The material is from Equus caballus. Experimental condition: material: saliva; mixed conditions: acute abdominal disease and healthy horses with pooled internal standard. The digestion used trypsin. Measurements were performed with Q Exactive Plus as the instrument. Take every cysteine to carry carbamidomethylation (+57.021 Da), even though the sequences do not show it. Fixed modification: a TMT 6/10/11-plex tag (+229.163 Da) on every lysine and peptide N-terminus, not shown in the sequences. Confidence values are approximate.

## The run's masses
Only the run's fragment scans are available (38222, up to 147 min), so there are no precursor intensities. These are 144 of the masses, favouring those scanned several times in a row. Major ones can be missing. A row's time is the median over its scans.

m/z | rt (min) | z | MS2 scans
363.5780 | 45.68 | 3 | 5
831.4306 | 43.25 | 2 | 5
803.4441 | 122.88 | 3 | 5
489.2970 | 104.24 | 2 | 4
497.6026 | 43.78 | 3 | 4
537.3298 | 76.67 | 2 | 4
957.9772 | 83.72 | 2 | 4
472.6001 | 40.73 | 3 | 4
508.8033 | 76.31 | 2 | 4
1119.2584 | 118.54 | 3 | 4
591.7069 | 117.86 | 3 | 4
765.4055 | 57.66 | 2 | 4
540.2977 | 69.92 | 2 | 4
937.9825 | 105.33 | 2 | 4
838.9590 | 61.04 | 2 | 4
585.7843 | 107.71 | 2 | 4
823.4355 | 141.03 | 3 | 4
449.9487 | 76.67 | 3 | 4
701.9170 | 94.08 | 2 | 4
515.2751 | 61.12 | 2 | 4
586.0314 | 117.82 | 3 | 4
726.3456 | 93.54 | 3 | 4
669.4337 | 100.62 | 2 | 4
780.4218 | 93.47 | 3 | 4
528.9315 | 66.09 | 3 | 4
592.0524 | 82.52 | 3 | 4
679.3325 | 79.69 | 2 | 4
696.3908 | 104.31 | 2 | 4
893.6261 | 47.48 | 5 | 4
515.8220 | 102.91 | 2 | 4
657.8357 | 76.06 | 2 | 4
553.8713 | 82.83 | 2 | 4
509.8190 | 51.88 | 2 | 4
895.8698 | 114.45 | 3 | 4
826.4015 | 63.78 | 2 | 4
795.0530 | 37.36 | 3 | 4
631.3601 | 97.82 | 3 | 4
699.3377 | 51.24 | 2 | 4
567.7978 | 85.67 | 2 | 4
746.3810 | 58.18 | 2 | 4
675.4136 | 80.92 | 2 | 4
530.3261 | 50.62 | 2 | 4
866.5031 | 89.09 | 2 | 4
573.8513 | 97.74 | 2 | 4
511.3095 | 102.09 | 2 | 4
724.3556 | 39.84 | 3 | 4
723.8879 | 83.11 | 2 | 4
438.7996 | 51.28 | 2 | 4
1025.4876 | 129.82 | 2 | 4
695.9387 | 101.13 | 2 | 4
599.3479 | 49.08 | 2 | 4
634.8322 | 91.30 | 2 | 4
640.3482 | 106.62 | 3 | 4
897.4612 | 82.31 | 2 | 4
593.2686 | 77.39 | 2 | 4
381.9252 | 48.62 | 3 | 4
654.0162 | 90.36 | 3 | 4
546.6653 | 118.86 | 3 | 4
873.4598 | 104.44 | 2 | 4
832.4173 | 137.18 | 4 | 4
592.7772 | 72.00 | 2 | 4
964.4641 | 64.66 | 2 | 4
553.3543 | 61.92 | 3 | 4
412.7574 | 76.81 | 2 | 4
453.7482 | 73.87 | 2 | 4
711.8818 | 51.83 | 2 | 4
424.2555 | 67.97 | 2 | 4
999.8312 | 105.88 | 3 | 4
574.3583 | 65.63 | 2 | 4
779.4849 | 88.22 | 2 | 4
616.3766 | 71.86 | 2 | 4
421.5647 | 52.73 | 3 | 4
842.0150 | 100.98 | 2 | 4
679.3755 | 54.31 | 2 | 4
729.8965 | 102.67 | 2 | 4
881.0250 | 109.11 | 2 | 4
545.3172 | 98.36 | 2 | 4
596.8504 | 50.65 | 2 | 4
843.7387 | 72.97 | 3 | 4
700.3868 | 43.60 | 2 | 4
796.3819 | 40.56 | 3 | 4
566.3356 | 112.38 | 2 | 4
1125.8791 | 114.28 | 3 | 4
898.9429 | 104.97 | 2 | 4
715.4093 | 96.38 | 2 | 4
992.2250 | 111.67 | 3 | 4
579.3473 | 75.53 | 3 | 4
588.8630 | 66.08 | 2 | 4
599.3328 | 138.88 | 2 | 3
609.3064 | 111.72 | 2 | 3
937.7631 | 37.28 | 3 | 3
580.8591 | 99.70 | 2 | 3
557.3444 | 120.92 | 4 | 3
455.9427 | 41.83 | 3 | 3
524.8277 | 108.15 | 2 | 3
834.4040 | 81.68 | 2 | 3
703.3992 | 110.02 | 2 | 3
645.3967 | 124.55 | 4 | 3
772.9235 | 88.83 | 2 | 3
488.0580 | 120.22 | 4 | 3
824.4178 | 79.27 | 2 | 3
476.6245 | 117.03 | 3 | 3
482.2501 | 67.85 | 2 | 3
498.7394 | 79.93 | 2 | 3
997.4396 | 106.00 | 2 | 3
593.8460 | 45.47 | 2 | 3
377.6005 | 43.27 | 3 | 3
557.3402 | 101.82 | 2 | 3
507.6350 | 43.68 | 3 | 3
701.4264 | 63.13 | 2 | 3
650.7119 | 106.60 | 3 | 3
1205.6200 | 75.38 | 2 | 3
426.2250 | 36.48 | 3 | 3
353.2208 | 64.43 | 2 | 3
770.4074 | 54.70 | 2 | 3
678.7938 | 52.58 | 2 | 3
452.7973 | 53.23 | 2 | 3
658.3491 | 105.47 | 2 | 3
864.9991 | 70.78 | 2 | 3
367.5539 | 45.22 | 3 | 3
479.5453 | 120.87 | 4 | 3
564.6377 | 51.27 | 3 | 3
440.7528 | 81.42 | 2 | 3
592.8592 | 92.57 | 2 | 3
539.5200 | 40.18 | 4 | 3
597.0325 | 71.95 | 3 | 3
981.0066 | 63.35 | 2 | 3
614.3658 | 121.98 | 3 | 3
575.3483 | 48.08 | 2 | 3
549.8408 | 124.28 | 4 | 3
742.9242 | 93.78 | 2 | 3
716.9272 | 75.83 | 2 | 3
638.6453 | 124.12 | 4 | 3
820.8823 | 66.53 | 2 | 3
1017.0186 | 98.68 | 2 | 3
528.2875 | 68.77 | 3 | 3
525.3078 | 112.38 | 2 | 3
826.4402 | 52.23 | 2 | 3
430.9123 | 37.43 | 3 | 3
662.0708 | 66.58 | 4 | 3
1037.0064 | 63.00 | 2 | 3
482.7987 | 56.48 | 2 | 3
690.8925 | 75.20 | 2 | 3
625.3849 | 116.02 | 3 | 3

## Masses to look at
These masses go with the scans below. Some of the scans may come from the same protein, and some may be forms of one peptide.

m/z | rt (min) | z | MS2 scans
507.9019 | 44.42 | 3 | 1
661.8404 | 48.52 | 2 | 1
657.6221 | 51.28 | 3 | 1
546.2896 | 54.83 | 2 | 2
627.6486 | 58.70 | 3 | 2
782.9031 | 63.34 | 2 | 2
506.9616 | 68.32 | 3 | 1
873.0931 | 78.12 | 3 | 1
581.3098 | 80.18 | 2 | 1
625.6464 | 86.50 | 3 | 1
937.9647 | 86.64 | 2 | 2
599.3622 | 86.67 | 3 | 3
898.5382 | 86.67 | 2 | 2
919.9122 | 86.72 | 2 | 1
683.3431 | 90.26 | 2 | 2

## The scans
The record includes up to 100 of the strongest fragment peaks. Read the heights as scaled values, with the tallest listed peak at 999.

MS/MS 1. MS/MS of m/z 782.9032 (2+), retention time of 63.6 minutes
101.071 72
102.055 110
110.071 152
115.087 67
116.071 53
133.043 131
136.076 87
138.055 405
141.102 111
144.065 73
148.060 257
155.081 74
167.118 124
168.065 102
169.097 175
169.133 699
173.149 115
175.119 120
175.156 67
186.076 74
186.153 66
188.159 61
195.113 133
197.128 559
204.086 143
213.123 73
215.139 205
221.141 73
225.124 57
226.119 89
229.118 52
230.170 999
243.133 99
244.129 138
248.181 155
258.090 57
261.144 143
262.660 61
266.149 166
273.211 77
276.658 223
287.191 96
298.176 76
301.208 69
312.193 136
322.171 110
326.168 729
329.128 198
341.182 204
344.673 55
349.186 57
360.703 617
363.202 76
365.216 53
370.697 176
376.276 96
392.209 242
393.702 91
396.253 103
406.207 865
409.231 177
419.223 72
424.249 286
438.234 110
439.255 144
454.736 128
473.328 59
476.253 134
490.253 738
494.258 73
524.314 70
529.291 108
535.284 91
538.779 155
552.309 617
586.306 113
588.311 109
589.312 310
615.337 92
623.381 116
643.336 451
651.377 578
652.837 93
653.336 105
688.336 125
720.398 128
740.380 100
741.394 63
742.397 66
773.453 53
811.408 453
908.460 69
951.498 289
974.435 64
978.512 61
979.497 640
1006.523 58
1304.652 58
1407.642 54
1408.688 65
Candidate sequences:
  GHQVCPAPVEIE: near certain
Source protein: VWFD domain-containing protein (A0A3Q2HF40)
Labelled peaks:
mz,ion
230.170,tag ion
490.253,b7^2
326.168,internal-PVE
979.497,b7
552.309,b3
651.377,b4
811.408,b5
951.498,a7
424.249,b2
148.060,y1
329.128,internal-CPA
266.149,internal-PAP
538.779,b8^2
110.071,imm. H
439.255,internal-PVEI
261.144,y2
133.043,imm. C(cam)
454.736,b6^2
623.381,a4
586.306,y5
102.055,imm. E
588.311,b9^2
653.336,b10^2 iso1
396.253,a2
243.133,y2-H2O
287.191,b1
652.837,b10^2
535.284,b3-NH3
494.258,internal-PAPVE
101.071,imm. Q
524.314,a3
908.460,b6
1304.652,b10
365.216,internal-PAPV

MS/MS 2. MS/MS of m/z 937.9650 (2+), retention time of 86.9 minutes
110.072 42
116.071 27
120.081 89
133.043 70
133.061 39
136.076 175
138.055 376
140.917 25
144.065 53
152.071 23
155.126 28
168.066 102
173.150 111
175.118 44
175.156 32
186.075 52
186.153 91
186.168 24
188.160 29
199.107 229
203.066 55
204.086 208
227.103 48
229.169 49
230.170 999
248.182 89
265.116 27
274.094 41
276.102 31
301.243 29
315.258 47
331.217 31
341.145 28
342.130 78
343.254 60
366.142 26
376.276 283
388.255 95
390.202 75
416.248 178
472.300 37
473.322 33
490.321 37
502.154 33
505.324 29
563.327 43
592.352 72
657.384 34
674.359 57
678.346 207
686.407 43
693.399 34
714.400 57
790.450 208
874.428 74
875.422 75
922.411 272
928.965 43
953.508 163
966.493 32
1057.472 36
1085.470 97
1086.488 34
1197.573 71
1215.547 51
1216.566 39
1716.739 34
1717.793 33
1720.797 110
Candidate sequences:
  WFDEDYPTSEK: near certain
Source protein: VWFD domain-containing protein (A0A3Q2HF40)
Labelled peaks:
mz,ion
230.170,tag ion
376.276,y1
922.411,b5
790.450,y5
678.346,b3
416.248,b1
136.076,imm. Y
953.508,y6
1085.470,b6
388.255,a1
120.081,imm. F
592.352,y3
1197.573,y8
563.327,b2
928.965,parent-H2O^2
693.399,y4
505.324,y2

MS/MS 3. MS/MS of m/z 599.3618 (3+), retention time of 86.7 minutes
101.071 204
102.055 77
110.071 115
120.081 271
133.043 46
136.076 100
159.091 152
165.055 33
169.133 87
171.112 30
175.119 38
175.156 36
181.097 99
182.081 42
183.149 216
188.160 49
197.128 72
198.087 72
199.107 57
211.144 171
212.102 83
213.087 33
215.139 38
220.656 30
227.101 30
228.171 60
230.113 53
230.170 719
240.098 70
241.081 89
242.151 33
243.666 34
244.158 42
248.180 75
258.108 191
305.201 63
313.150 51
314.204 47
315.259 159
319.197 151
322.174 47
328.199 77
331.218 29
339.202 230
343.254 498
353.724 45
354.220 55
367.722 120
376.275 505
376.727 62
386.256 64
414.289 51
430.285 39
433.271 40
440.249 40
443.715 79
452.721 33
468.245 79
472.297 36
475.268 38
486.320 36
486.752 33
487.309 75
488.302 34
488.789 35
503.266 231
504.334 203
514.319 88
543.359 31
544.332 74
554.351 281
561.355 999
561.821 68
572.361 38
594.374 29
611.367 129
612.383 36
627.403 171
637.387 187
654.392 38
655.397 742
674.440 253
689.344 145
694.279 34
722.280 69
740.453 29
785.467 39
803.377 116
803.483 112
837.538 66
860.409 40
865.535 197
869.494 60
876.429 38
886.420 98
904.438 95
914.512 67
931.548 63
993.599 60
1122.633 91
Candidate sequences:
  LPNTPLQELGQK: near certain
Source protein: VWFD domain-containing protein (A0A3Q2HF40)
Labelled peaks:
mz,ion
561.355,y3
655.397,b4
230.170,tag ion
376.275,y1
343.254,b1
554.351,b3
674.440,y4
339.202,internal-PLQ
183.149,internal-PL-CO
101.071,imm. Q
504.334,y2
865.535,b6
258.108,internal-QE
637.387,b4-H2O
627.403,a4
211.144,internal-PL
315.259,a1
803.483,y5
181.097,internal-TP-H2O
1122.633,b8
212.102,internal-PN
468.245,internal-PLQE
102.055,imm. E
487.309,y2-NH3
544.332,y3-NH3
240.098,internal-QE-H2O
914.512,y6-NH3
837.538,a6
931.548,y6
993.599,b7
199.107,internal-TP
230.113,internal-QE-CO
313.150,internal-PNT
244.158,y2-NH3^2
440.249,internal-TPLQ
785.467,y5-H2O
486.320,y2-H2O
242.151,internal-LQ
171.112,internal-LG

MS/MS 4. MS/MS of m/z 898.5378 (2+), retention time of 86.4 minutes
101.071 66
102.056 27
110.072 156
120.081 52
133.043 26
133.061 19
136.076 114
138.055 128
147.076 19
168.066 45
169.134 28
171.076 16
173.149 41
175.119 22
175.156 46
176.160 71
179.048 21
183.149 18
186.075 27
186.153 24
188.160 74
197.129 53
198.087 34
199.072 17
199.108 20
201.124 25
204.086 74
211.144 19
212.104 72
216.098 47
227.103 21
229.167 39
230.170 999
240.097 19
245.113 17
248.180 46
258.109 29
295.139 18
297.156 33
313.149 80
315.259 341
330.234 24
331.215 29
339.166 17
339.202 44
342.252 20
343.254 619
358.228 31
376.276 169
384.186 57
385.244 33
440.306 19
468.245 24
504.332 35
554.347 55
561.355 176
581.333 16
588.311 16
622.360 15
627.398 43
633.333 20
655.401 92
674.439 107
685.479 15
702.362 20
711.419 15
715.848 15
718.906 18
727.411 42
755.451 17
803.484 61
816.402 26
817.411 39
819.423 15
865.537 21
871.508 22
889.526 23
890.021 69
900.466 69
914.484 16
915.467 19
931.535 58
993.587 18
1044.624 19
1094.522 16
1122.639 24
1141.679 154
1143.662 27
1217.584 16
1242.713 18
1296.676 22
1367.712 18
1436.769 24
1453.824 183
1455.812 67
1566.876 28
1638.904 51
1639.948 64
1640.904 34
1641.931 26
Same neutral mass as scan 3, in a different charge state and at about the same time. Shared peaks include that scan's b7, b8, y1, y2, y3, y4, y5 and y6.
Candidate sequences:
  LPNTPLQELGQK: near certain
Source protein: VWFD domain-containing protein (A0A3Q2HF40)
Labelled peaks:
mz,ion
230.170,tag ion
343.254,b1
315.259,a1
1453.824,y11
561.355,y3
376.276,y1
1141.679,y8
674.439,y4
655.401,b4
313.149,internal-PNT
890.021,parent-NH3^2
101.071,imm. Q
803.484,y5
931.535,y6
554.347,b3
339.202,internal-PLQ
627.398,a4
727.411,y11^2
504.332,y2
102.056,imm. E
468.245,internal-PLQE
1436.769,y11-NH3
1122.639,b8
889.526,parent-H2O^2
865.537,b6
1044.624,y7
440.306,b2
718.906,y11-NH3^2
1242.713,y9
993.587,b7
295.139,internal-PNT-H2O
581.333,internal-PLQEL

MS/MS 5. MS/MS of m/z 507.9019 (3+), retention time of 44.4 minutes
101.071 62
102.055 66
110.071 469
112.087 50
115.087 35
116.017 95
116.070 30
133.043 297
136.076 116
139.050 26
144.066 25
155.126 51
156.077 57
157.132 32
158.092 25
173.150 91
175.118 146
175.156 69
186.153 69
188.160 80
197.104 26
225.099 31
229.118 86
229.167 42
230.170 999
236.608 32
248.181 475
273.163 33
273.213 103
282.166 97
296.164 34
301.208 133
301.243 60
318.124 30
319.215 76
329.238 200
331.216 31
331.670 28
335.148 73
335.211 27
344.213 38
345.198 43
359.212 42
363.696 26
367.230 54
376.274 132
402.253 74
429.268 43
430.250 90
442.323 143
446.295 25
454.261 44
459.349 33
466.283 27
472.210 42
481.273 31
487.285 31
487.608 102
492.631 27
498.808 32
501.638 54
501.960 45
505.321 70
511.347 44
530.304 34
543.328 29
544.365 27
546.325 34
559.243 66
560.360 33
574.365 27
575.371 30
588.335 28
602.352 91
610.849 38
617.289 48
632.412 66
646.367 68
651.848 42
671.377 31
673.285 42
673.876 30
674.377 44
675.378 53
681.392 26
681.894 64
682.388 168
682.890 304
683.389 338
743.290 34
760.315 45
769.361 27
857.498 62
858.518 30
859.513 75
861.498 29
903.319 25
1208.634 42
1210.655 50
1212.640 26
Candidate sequences:
  VLCCSNSHCR: near certain
Source protein: VWFD domain-containing protein (A0A3Q2HF40)
Labelled peaks:
mz,ion
230.170,tag ion
110.071,imm. H
133.043,imm. C(cam)
329.238,b1
175.118,y1
442.323,b2
602.352,b3
335.148,y2
559.243,y4
301.243,a1
112.087,imm. R-NH3
760.315,y6
673.285,y5
472.210,y3
743.290,y6-NH3
236.608,y3^2
318.124,y2-NH3
574.365,a3
158.092,y1-NH3
903.319,y7-NH3

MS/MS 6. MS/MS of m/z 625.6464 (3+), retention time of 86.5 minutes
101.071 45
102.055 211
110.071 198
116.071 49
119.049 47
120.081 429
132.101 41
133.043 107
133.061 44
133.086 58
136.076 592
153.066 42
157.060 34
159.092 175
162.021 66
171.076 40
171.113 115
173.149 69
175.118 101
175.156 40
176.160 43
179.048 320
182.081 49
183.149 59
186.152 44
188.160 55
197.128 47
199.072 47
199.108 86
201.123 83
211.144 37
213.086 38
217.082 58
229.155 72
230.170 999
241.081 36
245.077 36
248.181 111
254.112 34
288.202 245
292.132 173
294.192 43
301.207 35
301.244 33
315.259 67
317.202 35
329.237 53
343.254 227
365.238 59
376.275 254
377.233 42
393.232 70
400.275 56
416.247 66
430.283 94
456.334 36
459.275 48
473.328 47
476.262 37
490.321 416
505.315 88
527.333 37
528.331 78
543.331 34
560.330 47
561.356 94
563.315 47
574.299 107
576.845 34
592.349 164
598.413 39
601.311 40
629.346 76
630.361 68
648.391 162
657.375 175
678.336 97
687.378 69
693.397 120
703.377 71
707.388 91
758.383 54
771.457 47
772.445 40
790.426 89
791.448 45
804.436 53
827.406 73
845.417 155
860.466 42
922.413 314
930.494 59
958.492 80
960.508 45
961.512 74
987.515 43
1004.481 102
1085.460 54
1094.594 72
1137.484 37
Same neutral mass as scan 2, in a different charge state and at about the same time. The peaks in common include that scan's b2, b3, b5, b6, y1, y2, y3 and y4.
Candidate sequences:
  WFDEDYPTSEK: near certain
Source protein: VWFD domain-containing protein (A0A3Q2HF40)
Labelled peaks:
mz,ion
230.170,tag ion
136.076,imm. Y
120.081,imm. F
922.413,b5
376.275,y1
102.055,imm. E
159.092,imm. W
592.349,y3
693.397,y4
678.336,b3
505.315,y2
416.247,b1
1085.460,b6
563.315,b2
772.445,y5-H2O

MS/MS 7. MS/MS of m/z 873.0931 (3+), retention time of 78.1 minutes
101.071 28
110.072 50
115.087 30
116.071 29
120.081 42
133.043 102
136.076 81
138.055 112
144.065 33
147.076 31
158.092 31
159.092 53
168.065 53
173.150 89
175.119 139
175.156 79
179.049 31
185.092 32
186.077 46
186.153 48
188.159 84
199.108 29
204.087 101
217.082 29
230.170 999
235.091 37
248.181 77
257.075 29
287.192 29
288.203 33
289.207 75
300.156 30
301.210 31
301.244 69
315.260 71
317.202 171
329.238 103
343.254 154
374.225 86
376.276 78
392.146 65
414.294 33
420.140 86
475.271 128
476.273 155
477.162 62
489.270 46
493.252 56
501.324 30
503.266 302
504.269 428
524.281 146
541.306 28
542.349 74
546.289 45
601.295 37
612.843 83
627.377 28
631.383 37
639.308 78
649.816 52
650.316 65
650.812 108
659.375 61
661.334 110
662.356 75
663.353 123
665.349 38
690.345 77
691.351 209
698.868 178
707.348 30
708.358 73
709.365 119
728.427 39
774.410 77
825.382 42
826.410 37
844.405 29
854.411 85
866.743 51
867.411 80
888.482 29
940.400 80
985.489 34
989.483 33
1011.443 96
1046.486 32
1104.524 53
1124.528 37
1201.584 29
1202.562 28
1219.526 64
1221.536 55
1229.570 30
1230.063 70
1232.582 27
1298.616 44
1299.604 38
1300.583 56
Candidate sequences:
  GLTCLNSEQSPPLCHNYELR: very likely
Source protein: VWFD domain-containing protein (A0A3Q2HF40)
Labelled peaks:
mz,ion
230.170,tag ion
175.119,y1
133.043,imm. C(cam)
136.076,imm. Y
867.411,parent-NH3^3
650.316,y10^2 iso1
1104.524,y8
649.816,y10^2
110.072,imm. H
1298.616,y10
601.295,y9^2
288.203,y2
158.092,y1-NH3
501.324,b3
1201.584,y9
287.192,b1
888.482,b6
101.071,imm. Q

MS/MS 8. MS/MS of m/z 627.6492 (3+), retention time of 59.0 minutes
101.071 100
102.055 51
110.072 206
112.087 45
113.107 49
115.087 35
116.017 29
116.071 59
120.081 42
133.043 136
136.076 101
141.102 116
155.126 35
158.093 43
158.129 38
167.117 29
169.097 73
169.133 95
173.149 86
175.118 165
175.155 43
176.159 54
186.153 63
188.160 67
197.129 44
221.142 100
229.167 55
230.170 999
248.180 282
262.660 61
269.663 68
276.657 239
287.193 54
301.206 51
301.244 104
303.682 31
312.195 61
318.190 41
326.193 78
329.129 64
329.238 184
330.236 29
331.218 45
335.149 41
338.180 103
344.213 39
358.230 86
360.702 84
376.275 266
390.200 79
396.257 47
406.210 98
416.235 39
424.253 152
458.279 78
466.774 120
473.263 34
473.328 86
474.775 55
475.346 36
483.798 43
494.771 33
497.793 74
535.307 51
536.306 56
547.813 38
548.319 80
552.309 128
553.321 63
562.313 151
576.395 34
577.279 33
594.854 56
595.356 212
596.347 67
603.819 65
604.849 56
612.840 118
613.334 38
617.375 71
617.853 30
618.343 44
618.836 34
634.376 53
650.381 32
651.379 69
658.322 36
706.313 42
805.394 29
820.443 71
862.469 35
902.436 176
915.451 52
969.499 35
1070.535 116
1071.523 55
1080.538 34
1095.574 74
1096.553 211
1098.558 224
Relative to scan 1, this peptide measures about 316.13 Da heavier. Recurring here: that scan's b1, b2, b3 and b4. Moved by the same mass: that scan's y2 to 577.279 (y4 here), y5 to 902.436 (y7 here).
Candidate sequences:
  GHQVCPAPVEIECR: near certain
Source protein: VWFD domain-containing protein (A0A3Q2HF40)
Labelled peaks:
mz,ion
230.170,tag ion
276.657,b3^2
110.072,imm. H
902.436,y7
175.118,y1
424.253,b2
133.043,imm. C(cam)
552.309,b3
1070.535,y9
101.071,imm. Q
406.210,b5^2
326.193,b4^2
651.379,b4
287.193,b1
102.055,imm. E
396.257,a2
112.087,imm. R-NH3
158.093,y1-NH3
706.313,y5
335.149,y2
577.279,y4
805.394,y6

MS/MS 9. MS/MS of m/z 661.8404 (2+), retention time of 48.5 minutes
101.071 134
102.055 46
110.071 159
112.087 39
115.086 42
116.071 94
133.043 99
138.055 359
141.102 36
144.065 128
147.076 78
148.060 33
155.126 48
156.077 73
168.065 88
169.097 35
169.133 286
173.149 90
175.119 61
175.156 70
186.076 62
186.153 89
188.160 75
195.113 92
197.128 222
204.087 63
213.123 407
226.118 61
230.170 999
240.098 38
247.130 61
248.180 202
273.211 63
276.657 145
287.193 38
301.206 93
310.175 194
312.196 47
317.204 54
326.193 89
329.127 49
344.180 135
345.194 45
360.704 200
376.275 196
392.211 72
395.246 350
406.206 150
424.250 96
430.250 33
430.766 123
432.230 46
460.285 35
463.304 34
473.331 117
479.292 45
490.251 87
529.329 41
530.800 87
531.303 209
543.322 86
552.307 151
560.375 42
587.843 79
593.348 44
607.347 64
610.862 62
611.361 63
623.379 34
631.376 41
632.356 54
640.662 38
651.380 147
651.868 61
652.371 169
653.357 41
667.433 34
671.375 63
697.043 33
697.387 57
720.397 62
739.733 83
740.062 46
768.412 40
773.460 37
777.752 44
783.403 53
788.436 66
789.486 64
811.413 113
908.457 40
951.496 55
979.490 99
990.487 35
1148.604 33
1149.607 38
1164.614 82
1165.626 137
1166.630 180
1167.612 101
Relative to scan 1, this peptide measures about 242.13 Da lighter. Recurring here: scan 1's b2, b3, b4, b5, b6, b7, b7^2 and y1. Moved by the same mass: that scan's y5 to 344.180 (y3 here).
Candidate sequences:
  GHQVCPAPVE: very likely
Source protein: VWFD domain-containing protein (A0A3Q2HF40)
Labelled peaks:
mz,ion
230.170,tag ion
110.071,imm. H
552.307,b3
406.206,b5^2
651.380,b4
344.180,y3
101.071,imm. Q
811.413,b5
979.490,b7
133.043,imm. C(cam)
424.250,b2
490.251,b7^2
247.130,y2
951.496,a7
102.055,imm. E
908.457,b6
287.193,b1
623.379,a4
148.060,y1

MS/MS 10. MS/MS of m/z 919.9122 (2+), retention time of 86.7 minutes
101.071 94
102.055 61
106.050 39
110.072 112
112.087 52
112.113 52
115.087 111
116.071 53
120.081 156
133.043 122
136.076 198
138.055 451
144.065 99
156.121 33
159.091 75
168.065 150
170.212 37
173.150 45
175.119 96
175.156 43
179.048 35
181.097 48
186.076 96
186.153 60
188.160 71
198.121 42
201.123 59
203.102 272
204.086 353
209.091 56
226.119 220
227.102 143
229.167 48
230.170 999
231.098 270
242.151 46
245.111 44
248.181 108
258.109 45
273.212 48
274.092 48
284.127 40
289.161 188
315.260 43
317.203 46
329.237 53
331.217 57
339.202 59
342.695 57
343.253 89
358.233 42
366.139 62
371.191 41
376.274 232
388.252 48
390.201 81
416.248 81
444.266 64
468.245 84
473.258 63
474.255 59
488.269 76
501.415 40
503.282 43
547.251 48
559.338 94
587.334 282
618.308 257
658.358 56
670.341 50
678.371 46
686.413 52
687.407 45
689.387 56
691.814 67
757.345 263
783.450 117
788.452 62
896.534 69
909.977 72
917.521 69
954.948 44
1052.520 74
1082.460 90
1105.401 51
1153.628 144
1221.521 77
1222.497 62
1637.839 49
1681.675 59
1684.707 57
Candidate sequences:
  WSDWYDSGRPEPD: toss-up
Source protein: VWFD domain-containing protein (A0A3Q2HF40), if the peptide is right
Labelled peaks:
mz,ion
230.170,tag ion
231.098,y2
757.345,y7
618.308,b3
136.076,imm. Y
416.248,b1
1221.521,y10
159.091,imm. W
691.814,b9^2
102.055,imm. E
112.087,imm. R-NH3
388.252,a1
503.282,b2

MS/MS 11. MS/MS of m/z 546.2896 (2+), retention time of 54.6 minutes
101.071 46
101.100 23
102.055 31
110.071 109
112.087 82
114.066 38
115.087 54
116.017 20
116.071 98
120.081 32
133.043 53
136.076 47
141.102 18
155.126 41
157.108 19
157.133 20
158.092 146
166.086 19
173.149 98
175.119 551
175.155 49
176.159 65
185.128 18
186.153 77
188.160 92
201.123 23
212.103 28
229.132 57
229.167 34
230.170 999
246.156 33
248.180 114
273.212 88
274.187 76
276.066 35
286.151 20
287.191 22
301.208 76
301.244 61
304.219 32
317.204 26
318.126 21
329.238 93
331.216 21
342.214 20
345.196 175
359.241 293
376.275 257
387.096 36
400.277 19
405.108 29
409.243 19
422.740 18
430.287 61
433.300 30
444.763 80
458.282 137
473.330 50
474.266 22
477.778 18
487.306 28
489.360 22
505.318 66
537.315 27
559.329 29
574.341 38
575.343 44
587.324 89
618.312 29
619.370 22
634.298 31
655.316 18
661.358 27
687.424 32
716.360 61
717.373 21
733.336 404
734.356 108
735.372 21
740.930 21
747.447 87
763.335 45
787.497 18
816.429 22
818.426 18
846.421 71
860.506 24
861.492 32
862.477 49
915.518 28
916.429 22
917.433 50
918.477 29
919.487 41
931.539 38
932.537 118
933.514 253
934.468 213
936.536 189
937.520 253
Candidate sequences:
  VECDLAR: near certain
Source protein: VWFD domain-containing protein (A0A3Q2HF40)
Labelled peaks:
mz,ion
230.170,tag ion
175.119,y1
733.336,b4
359.241,y3
158.092,y1-NH3
458.282,b2
329.238,b1
112.087,imm. R-NH3
846.421,b5
430.287,a2
301.244,a1
229.132,y2-NH3
133.043,imm. C(cam)
763.335,y6
387.096,internal-ECD-H2O
246.156,y2
634.298,y5
102.055,imm. E
405.108,internal-ECD
618.312,b3
474.266,y4
342.214,y3-NH3
157.108,y1-H2O
818.426,a5

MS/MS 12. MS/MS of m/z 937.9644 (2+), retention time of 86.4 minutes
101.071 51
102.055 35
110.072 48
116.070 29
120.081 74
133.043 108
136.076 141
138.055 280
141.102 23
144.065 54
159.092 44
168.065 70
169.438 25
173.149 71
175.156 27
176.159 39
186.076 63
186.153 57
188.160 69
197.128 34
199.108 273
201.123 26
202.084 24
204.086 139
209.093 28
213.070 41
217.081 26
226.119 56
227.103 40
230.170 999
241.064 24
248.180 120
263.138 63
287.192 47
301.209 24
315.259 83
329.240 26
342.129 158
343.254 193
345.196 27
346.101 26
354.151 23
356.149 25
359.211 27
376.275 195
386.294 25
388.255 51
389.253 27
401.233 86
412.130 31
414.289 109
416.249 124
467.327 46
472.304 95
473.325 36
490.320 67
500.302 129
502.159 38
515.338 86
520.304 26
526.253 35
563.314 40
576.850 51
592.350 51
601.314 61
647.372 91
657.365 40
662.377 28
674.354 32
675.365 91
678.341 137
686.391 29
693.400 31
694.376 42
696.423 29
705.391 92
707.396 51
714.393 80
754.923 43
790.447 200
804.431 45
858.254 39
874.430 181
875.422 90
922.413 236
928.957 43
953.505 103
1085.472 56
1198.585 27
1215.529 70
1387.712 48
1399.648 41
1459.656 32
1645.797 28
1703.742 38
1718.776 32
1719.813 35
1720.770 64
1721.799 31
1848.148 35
The same precursor as scan 2. Shared peaks include that scan's b3, b5, b6, y1, y3, y4, y5 and y6.
Candidate sequences:
  WFDEDYPTSEK: near certain
Source protein: VWFD domain-containing protein (A0A3Q2HF40)
Labelled peaks:
mz,ion
230.170,tag ion
922.413,b5
790.447,y5
376.275,y1
136.076,imm. Y
678.341,b3
416.249,b1
953.505,y6
120.081,imm. F
1085.472,b6
388.255,a1
592.350,y3
159.092,imm. W
928.957,parent-H2O^2
563.314,b2
526.253,y7-NH3^2
102.055,imm. E
1459.656,y10
693.400,y4

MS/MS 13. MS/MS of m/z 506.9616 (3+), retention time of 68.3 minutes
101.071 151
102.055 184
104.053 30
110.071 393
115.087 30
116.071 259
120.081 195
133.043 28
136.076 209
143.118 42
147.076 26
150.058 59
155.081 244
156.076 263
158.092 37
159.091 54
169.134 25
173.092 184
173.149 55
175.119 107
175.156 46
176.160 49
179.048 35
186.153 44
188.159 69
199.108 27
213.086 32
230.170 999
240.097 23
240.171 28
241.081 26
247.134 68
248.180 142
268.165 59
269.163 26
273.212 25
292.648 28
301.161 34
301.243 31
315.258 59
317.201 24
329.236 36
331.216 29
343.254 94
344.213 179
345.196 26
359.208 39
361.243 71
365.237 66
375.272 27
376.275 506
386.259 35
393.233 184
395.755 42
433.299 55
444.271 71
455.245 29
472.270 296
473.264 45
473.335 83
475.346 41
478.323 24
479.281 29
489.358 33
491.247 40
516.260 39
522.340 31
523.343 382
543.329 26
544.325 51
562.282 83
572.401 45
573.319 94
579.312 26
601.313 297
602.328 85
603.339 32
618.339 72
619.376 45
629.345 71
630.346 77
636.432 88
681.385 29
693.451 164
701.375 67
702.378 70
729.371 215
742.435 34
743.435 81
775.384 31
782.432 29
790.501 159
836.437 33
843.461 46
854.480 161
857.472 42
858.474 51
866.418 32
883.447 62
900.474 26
Candidate sequences:
  NQEQPGLFK: near certain
Source protein: VWFD domain-containing protein (A0A3Q2HF40)
Labelled peaks:
mz,ion
230.170,tag ion
376.275,y1
523.343,y2
601.313,b3
472.270,b2
729.371,b4
120.081,imm. F
102.055,imm. E
344.213,b1
693.451,y4
790.501,y5
101.071,imm. Q
573.319,a3
636.432,y3
444.271,a2
701.375,a4
883.447,b6
268.165,internal-PGL
395.755,y5^2
866.418,b6-NH3
455.245,b2-NH3

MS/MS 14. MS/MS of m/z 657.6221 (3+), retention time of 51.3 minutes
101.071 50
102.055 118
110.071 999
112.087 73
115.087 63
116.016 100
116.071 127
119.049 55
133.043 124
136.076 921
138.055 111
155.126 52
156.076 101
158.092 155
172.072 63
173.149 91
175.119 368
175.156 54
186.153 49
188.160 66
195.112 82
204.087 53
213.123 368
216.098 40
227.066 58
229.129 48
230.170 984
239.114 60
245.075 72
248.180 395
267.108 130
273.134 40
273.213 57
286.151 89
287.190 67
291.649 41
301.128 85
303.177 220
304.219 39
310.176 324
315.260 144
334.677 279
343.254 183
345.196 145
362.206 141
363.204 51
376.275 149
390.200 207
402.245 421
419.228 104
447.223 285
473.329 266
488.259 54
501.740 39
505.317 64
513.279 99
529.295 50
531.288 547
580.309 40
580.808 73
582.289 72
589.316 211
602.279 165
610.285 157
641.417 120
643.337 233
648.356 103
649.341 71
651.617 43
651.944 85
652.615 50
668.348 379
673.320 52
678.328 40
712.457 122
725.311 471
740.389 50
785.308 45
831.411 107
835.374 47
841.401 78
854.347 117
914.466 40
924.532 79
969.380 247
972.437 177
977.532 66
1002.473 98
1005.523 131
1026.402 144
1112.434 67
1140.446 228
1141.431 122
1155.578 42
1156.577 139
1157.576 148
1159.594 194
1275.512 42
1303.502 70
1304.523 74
Candidate sequences:
  GCYDEDGNYHEVGAR: near certain
Source protein: VWFD domain-containing protein (A0A3Q2HF40)
Labelled peaks:
mz,ion
110.071,imm. H
230.170,tag ion
136.076,imm. Y
531.288,y5
725.311,b4
402.245,y4
668.348,y6
175.119,y1
447.223,b2
334.677,y6^2
969.380,b6
1140.446,b8
303.177,y3
610.285,b3
158.092,y1-NH3
1026.402,b7
267.108,internal-HE
133.043,imm. C(cam)
102.055,imm. E
854.347,b5
831.411,y7
419.228,a2
513.279,y5-H2O
1002.473,y9
286.151,y3-NH3
301.128,internal-YH
651.944,parent-NH3^3
112.087,imm. R-NH3
582.289,a3
245.075,internal-DE
1303.502,b9
287.190,b1
172.072,internal-GN
239.114,internal-HE-CO
227.066,internal-DE-H2O
229.129,y2-NH3
785.308,b11^2
651.617,parent-H2O^3
1275.512,a9
273.134,internal-YH-CO
501.740,y9^2

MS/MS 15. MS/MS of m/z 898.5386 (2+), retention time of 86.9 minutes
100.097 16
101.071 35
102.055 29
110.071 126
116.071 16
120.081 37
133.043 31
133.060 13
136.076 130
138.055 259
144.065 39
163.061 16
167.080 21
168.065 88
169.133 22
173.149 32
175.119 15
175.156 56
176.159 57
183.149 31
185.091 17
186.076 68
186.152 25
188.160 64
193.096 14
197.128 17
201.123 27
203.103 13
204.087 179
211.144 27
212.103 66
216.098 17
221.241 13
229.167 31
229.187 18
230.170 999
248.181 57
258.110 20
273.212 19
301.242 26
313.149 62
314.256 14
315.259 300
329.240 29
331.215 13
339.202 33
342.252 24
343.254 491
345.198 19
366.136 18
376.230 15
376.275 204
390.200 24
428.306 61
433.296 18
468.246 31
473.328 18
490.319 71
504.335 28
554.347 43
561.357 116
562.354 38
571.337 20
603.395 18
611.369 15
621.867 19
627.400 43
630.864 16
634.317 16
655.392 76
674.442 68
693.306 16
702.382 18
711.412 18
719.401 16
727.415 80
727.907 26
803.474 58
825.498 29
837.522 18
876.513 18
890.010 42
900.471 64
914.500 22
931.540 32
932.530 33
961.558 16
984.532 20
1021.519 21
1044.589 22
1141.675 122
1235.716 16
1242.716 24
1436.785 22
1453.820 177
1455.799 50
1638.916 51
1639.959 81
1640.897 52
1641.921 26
Same neutral mass as scan 3, at another charge and at about the same time. The peaks in common include scan 3's b3, b4, y1, y2, y3, y4, y5 and y6.
Candidate sequences:
  LPNTPLQELGQK: near certain
Source protein: VWFD domain-containing protein (A0A3Q2HF40)
Labelled peaks:
mz,ion
230.170,tag ion
343.254,b1
315.259,a1
376.275,y1
1453.820,y11
1141.675,y8
561.357,y3
727.415,y11^2
655.392,b4
674.442,y4
313.149,internal-PNT
803.474,y5
627.400,a4
554.347,b3
890.010,parent-NH3^2
101.071,imm. Q
339.202,internal-PLQ
931.540,y6
468.246,internal-PLQE
102.055,imm. E
504.335,y2
1242.716,y9
914.500,y6-NH3
1436.785,y11-NH3
571.337,y8^2
621.867,y9^2
1235.716,b9

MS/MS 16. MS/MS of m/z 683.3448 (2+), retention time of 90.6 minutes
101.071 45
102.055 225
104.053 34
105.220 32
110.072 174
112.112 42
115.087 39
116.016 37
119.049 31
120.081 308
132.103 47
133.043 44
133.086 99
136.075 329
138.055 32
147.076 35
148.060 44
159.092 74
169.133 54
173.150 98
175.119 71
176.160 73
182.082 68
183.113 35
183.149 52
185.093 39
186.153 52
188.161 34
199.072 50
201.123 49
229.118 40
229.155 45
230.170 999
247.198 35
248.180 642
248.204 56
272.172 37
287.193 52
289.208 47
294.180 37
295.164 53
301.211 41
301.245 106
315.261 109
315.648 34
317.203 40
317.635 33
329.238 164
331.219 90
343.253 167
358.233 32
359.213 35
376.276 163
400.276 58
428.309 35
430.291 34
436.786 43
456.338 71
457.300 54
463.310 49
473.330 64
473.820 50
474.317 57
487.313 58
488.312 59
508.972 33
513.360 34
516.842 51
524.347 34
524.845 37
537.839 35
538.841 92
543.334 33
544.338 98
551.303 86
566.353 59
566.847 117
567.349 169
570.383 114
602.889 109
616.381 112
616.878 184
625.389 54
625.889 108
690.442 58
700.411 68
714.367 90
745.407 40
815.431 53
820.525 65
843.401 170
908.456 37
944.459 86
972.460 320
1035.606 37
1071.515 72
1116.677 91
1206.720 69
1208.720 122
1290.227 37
Candidate sequences:
  TYGYEEVIY: likely
Source protein: VWFD domain-containing protein (A0A3Q2HF40), if the peptide is right
Labelled peaks:
mz,ion
230.170,tag ion
136.075,imm. Y
972.460,b6
102.055,imm. E
843.401,b5
714.367,b4
331.219,b1
944.459,a6
551.303,b3
1071.515,b7
182.082,y1
295.164,y2

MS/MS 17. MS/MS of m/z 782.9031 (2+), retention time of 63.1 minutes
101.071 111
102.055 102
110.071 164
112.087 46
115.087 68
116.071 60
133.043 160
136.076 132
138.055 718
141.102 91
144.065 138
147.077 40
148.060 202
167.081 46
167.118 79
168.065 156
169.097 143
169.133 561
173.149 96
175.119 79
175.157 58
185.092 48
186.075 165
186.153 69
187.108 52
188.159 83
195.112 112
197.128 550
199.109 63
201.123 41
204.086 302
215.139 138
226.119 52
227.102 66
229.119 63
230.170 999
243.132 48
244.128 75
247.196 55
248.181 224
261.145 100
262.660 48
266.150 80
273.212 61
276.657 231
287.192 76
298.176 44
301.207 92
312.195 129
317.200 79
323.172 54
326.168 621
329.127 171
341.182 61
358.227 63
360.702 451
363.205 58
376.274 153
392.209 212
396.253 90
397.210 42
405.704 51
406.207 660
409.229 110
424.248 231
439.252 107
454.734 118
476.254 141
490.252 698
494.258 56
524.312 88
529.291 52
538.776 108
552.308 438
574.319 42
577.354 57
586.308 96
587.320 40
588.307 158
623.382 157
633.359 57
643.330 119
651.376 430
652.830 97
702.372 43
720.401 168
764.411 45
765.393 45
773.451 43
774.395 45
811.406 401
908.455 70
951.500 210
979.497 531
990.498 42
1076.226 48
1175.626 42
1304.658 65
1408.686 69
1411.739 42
The same precursor as scan 1. Shared peaks include that scan's b7^2, b8^2, b9^2, b10, b10^2, y1, y2 and y5.
Candidate sequences:
  GHQVCPAPVEIE: near certain
Source protein: VWFD domain-containing protein (A0A3Q2HF40)
Labelled peaks:
mz,ion
230.170,tag ion
490.252,b7^2
979.497,b7
552.308,b3
651.376,b4
811.406,b5
424.248,b2
951.500,a7
148.060,y1
329.127,internal-CPA
110.071,imm. H
133.043,imm. C(cam)
588.307,b9^2
623.382,a4
454.734,b6^2
101.071,imm. Q
538.776,b8^2
439.252,internal-PVEI
102.055,imm. E
261.145,y2
652.830,b10^2
586.308,y5
396.253,a2
524.312,a3
266.150,internal-PAP
287.192,b1
908.455,b6
1304.658,b10
633.359,b4-H2O
494.258,internal-PAPVE
243.132,y2-H2O
774.395,parent-NH3^2
397.210,internal-APVE
1175.626,b9

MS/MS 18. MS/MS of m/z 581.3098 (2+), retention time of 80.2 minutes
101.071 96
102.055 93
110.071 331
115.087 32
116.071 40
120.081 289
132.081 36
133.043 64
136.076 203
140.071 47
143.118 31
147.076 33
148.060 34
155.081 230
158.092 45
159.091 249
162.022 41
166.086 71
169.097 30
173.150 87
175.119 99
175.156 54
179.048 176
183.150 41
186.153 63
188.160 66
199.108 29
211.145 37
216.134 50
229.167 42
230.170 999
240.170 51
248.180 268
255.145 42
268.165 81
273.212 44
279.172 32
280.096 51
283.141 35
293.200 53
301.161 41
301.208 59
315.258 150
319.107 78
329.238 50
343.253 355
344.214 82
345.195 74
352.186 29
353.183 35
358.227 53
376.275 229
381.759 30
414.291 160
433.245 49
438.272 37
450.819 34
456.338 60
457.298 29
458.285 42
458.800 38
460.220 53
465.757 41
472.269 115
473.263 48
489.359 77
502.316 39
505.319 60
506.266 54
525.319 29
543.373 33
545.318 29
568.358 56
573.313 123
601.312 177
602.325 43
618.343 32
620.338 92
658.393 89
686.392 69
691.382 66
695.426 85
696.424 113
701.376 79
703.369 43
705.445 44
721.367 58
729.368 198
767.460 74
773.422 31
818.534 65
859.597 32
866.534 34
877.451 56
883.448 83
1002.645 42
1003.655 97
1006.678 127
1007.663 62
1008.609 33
Against scan 13, this peptide measures about 357.26 Da lighter. Shared peaks include that scan's b1, b2, b3, b4 and b6. Moved by the same mass: scan 13's y2 to 166.086 (y1 here), y3 to 279.172 (y2 here), y5 to 433.245 (y4 here).
Candidate sequences:
  NQEQPGLF: likely
Source protein: VWFD domain-containing protein (A0A3Q2HF40), if the peptide is right
Labelled peaks:
mz,ion
230.170,tag ion
120.081,imm. F
729.368,b4
601.312,b3
573.313,a3
472.269,b2
101.071,imm. Q
102.055,imm. E
883.448,b6
344.214,b1
701.376,a4
166.086,y1
433.245,y4
279.172,y2

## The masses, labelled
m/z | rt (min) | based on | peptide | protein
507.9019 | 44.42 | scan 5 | VLCCSNSHCR | VWFD domain-containing protein (A0A3Q2HF40)
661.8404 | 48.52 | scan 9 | GHQVCPAPVE | VWFD domain-containing protein (A0A3Q2HF40)
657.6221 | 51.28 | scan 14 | GCYDEDGNYHEVGAR | VWFD domain-containing protein (A0A3Q2HF40)
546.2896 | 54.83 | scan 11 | VECDLAR | VWFD domain-containing protein (A0A3Q2HF40)
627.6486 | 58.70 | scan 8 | GHQVCPAPVEIECR | VWFD domain-containing protein (A0A3Q2HF40)
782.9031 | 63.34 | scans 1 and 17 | GHQVCPAPVEIE | VWFD domain-containing protein (A0A3Q2HF40)
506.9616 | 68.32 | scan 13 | NQEQPGLFK | VWFD domain-containing protein (A0A3Q2HF40)
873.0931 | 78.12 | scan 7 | GLTCLNSEQSPPLCHNYELR | VWFD domain-containing protein (A0A3Q2HF40)
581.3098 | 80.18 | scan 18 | NQEQPGLF (uncertain) | VWFD domain-containing protein (A0A3Q2HF40), if the peptide is right
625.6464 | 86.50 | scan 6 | WFDEDYPTSEK | VWFD domain-containing protein (A0A3Q2HF40)
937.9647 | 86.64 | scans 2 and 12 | WFDEDYPTSEK | VWFD domain-containing protein (A0A3Q2HF40)
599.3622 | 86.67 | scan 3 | LPNTPLQELGQK | VWFD domain-containing protein (A0A3Q2HF40)
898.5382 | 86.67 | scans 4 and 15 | LPNTPLQELGQK | VWFD domain-containing protein (A0A3Q2HF40)
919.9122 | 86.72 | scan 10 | WSDWYDSGRPEPD (uncertain) | VWFD domain-containing protein (A0A3Q2HF40), if the peptide is right
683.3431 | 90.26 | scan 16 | TYGYEEVIY (uncertain) | VWFD domain-containing protein (A0A3Q2HF40), if the peptide is right

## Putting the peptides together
- Scans 1, 2, 3, 4, 5, 6, 7, 8, 9, 11, 12, 13, 14, 15 and 17: 10 peptides of VWFD domain-containing protein (A0A3Q2HF40). These scans cover residues 1114-1128, 1240-1253, 1257-1295, 1386-1396, 1432-1440 and 1449-1458 of its 1682 residues. Scans 10, 16 and 18 may belong here too.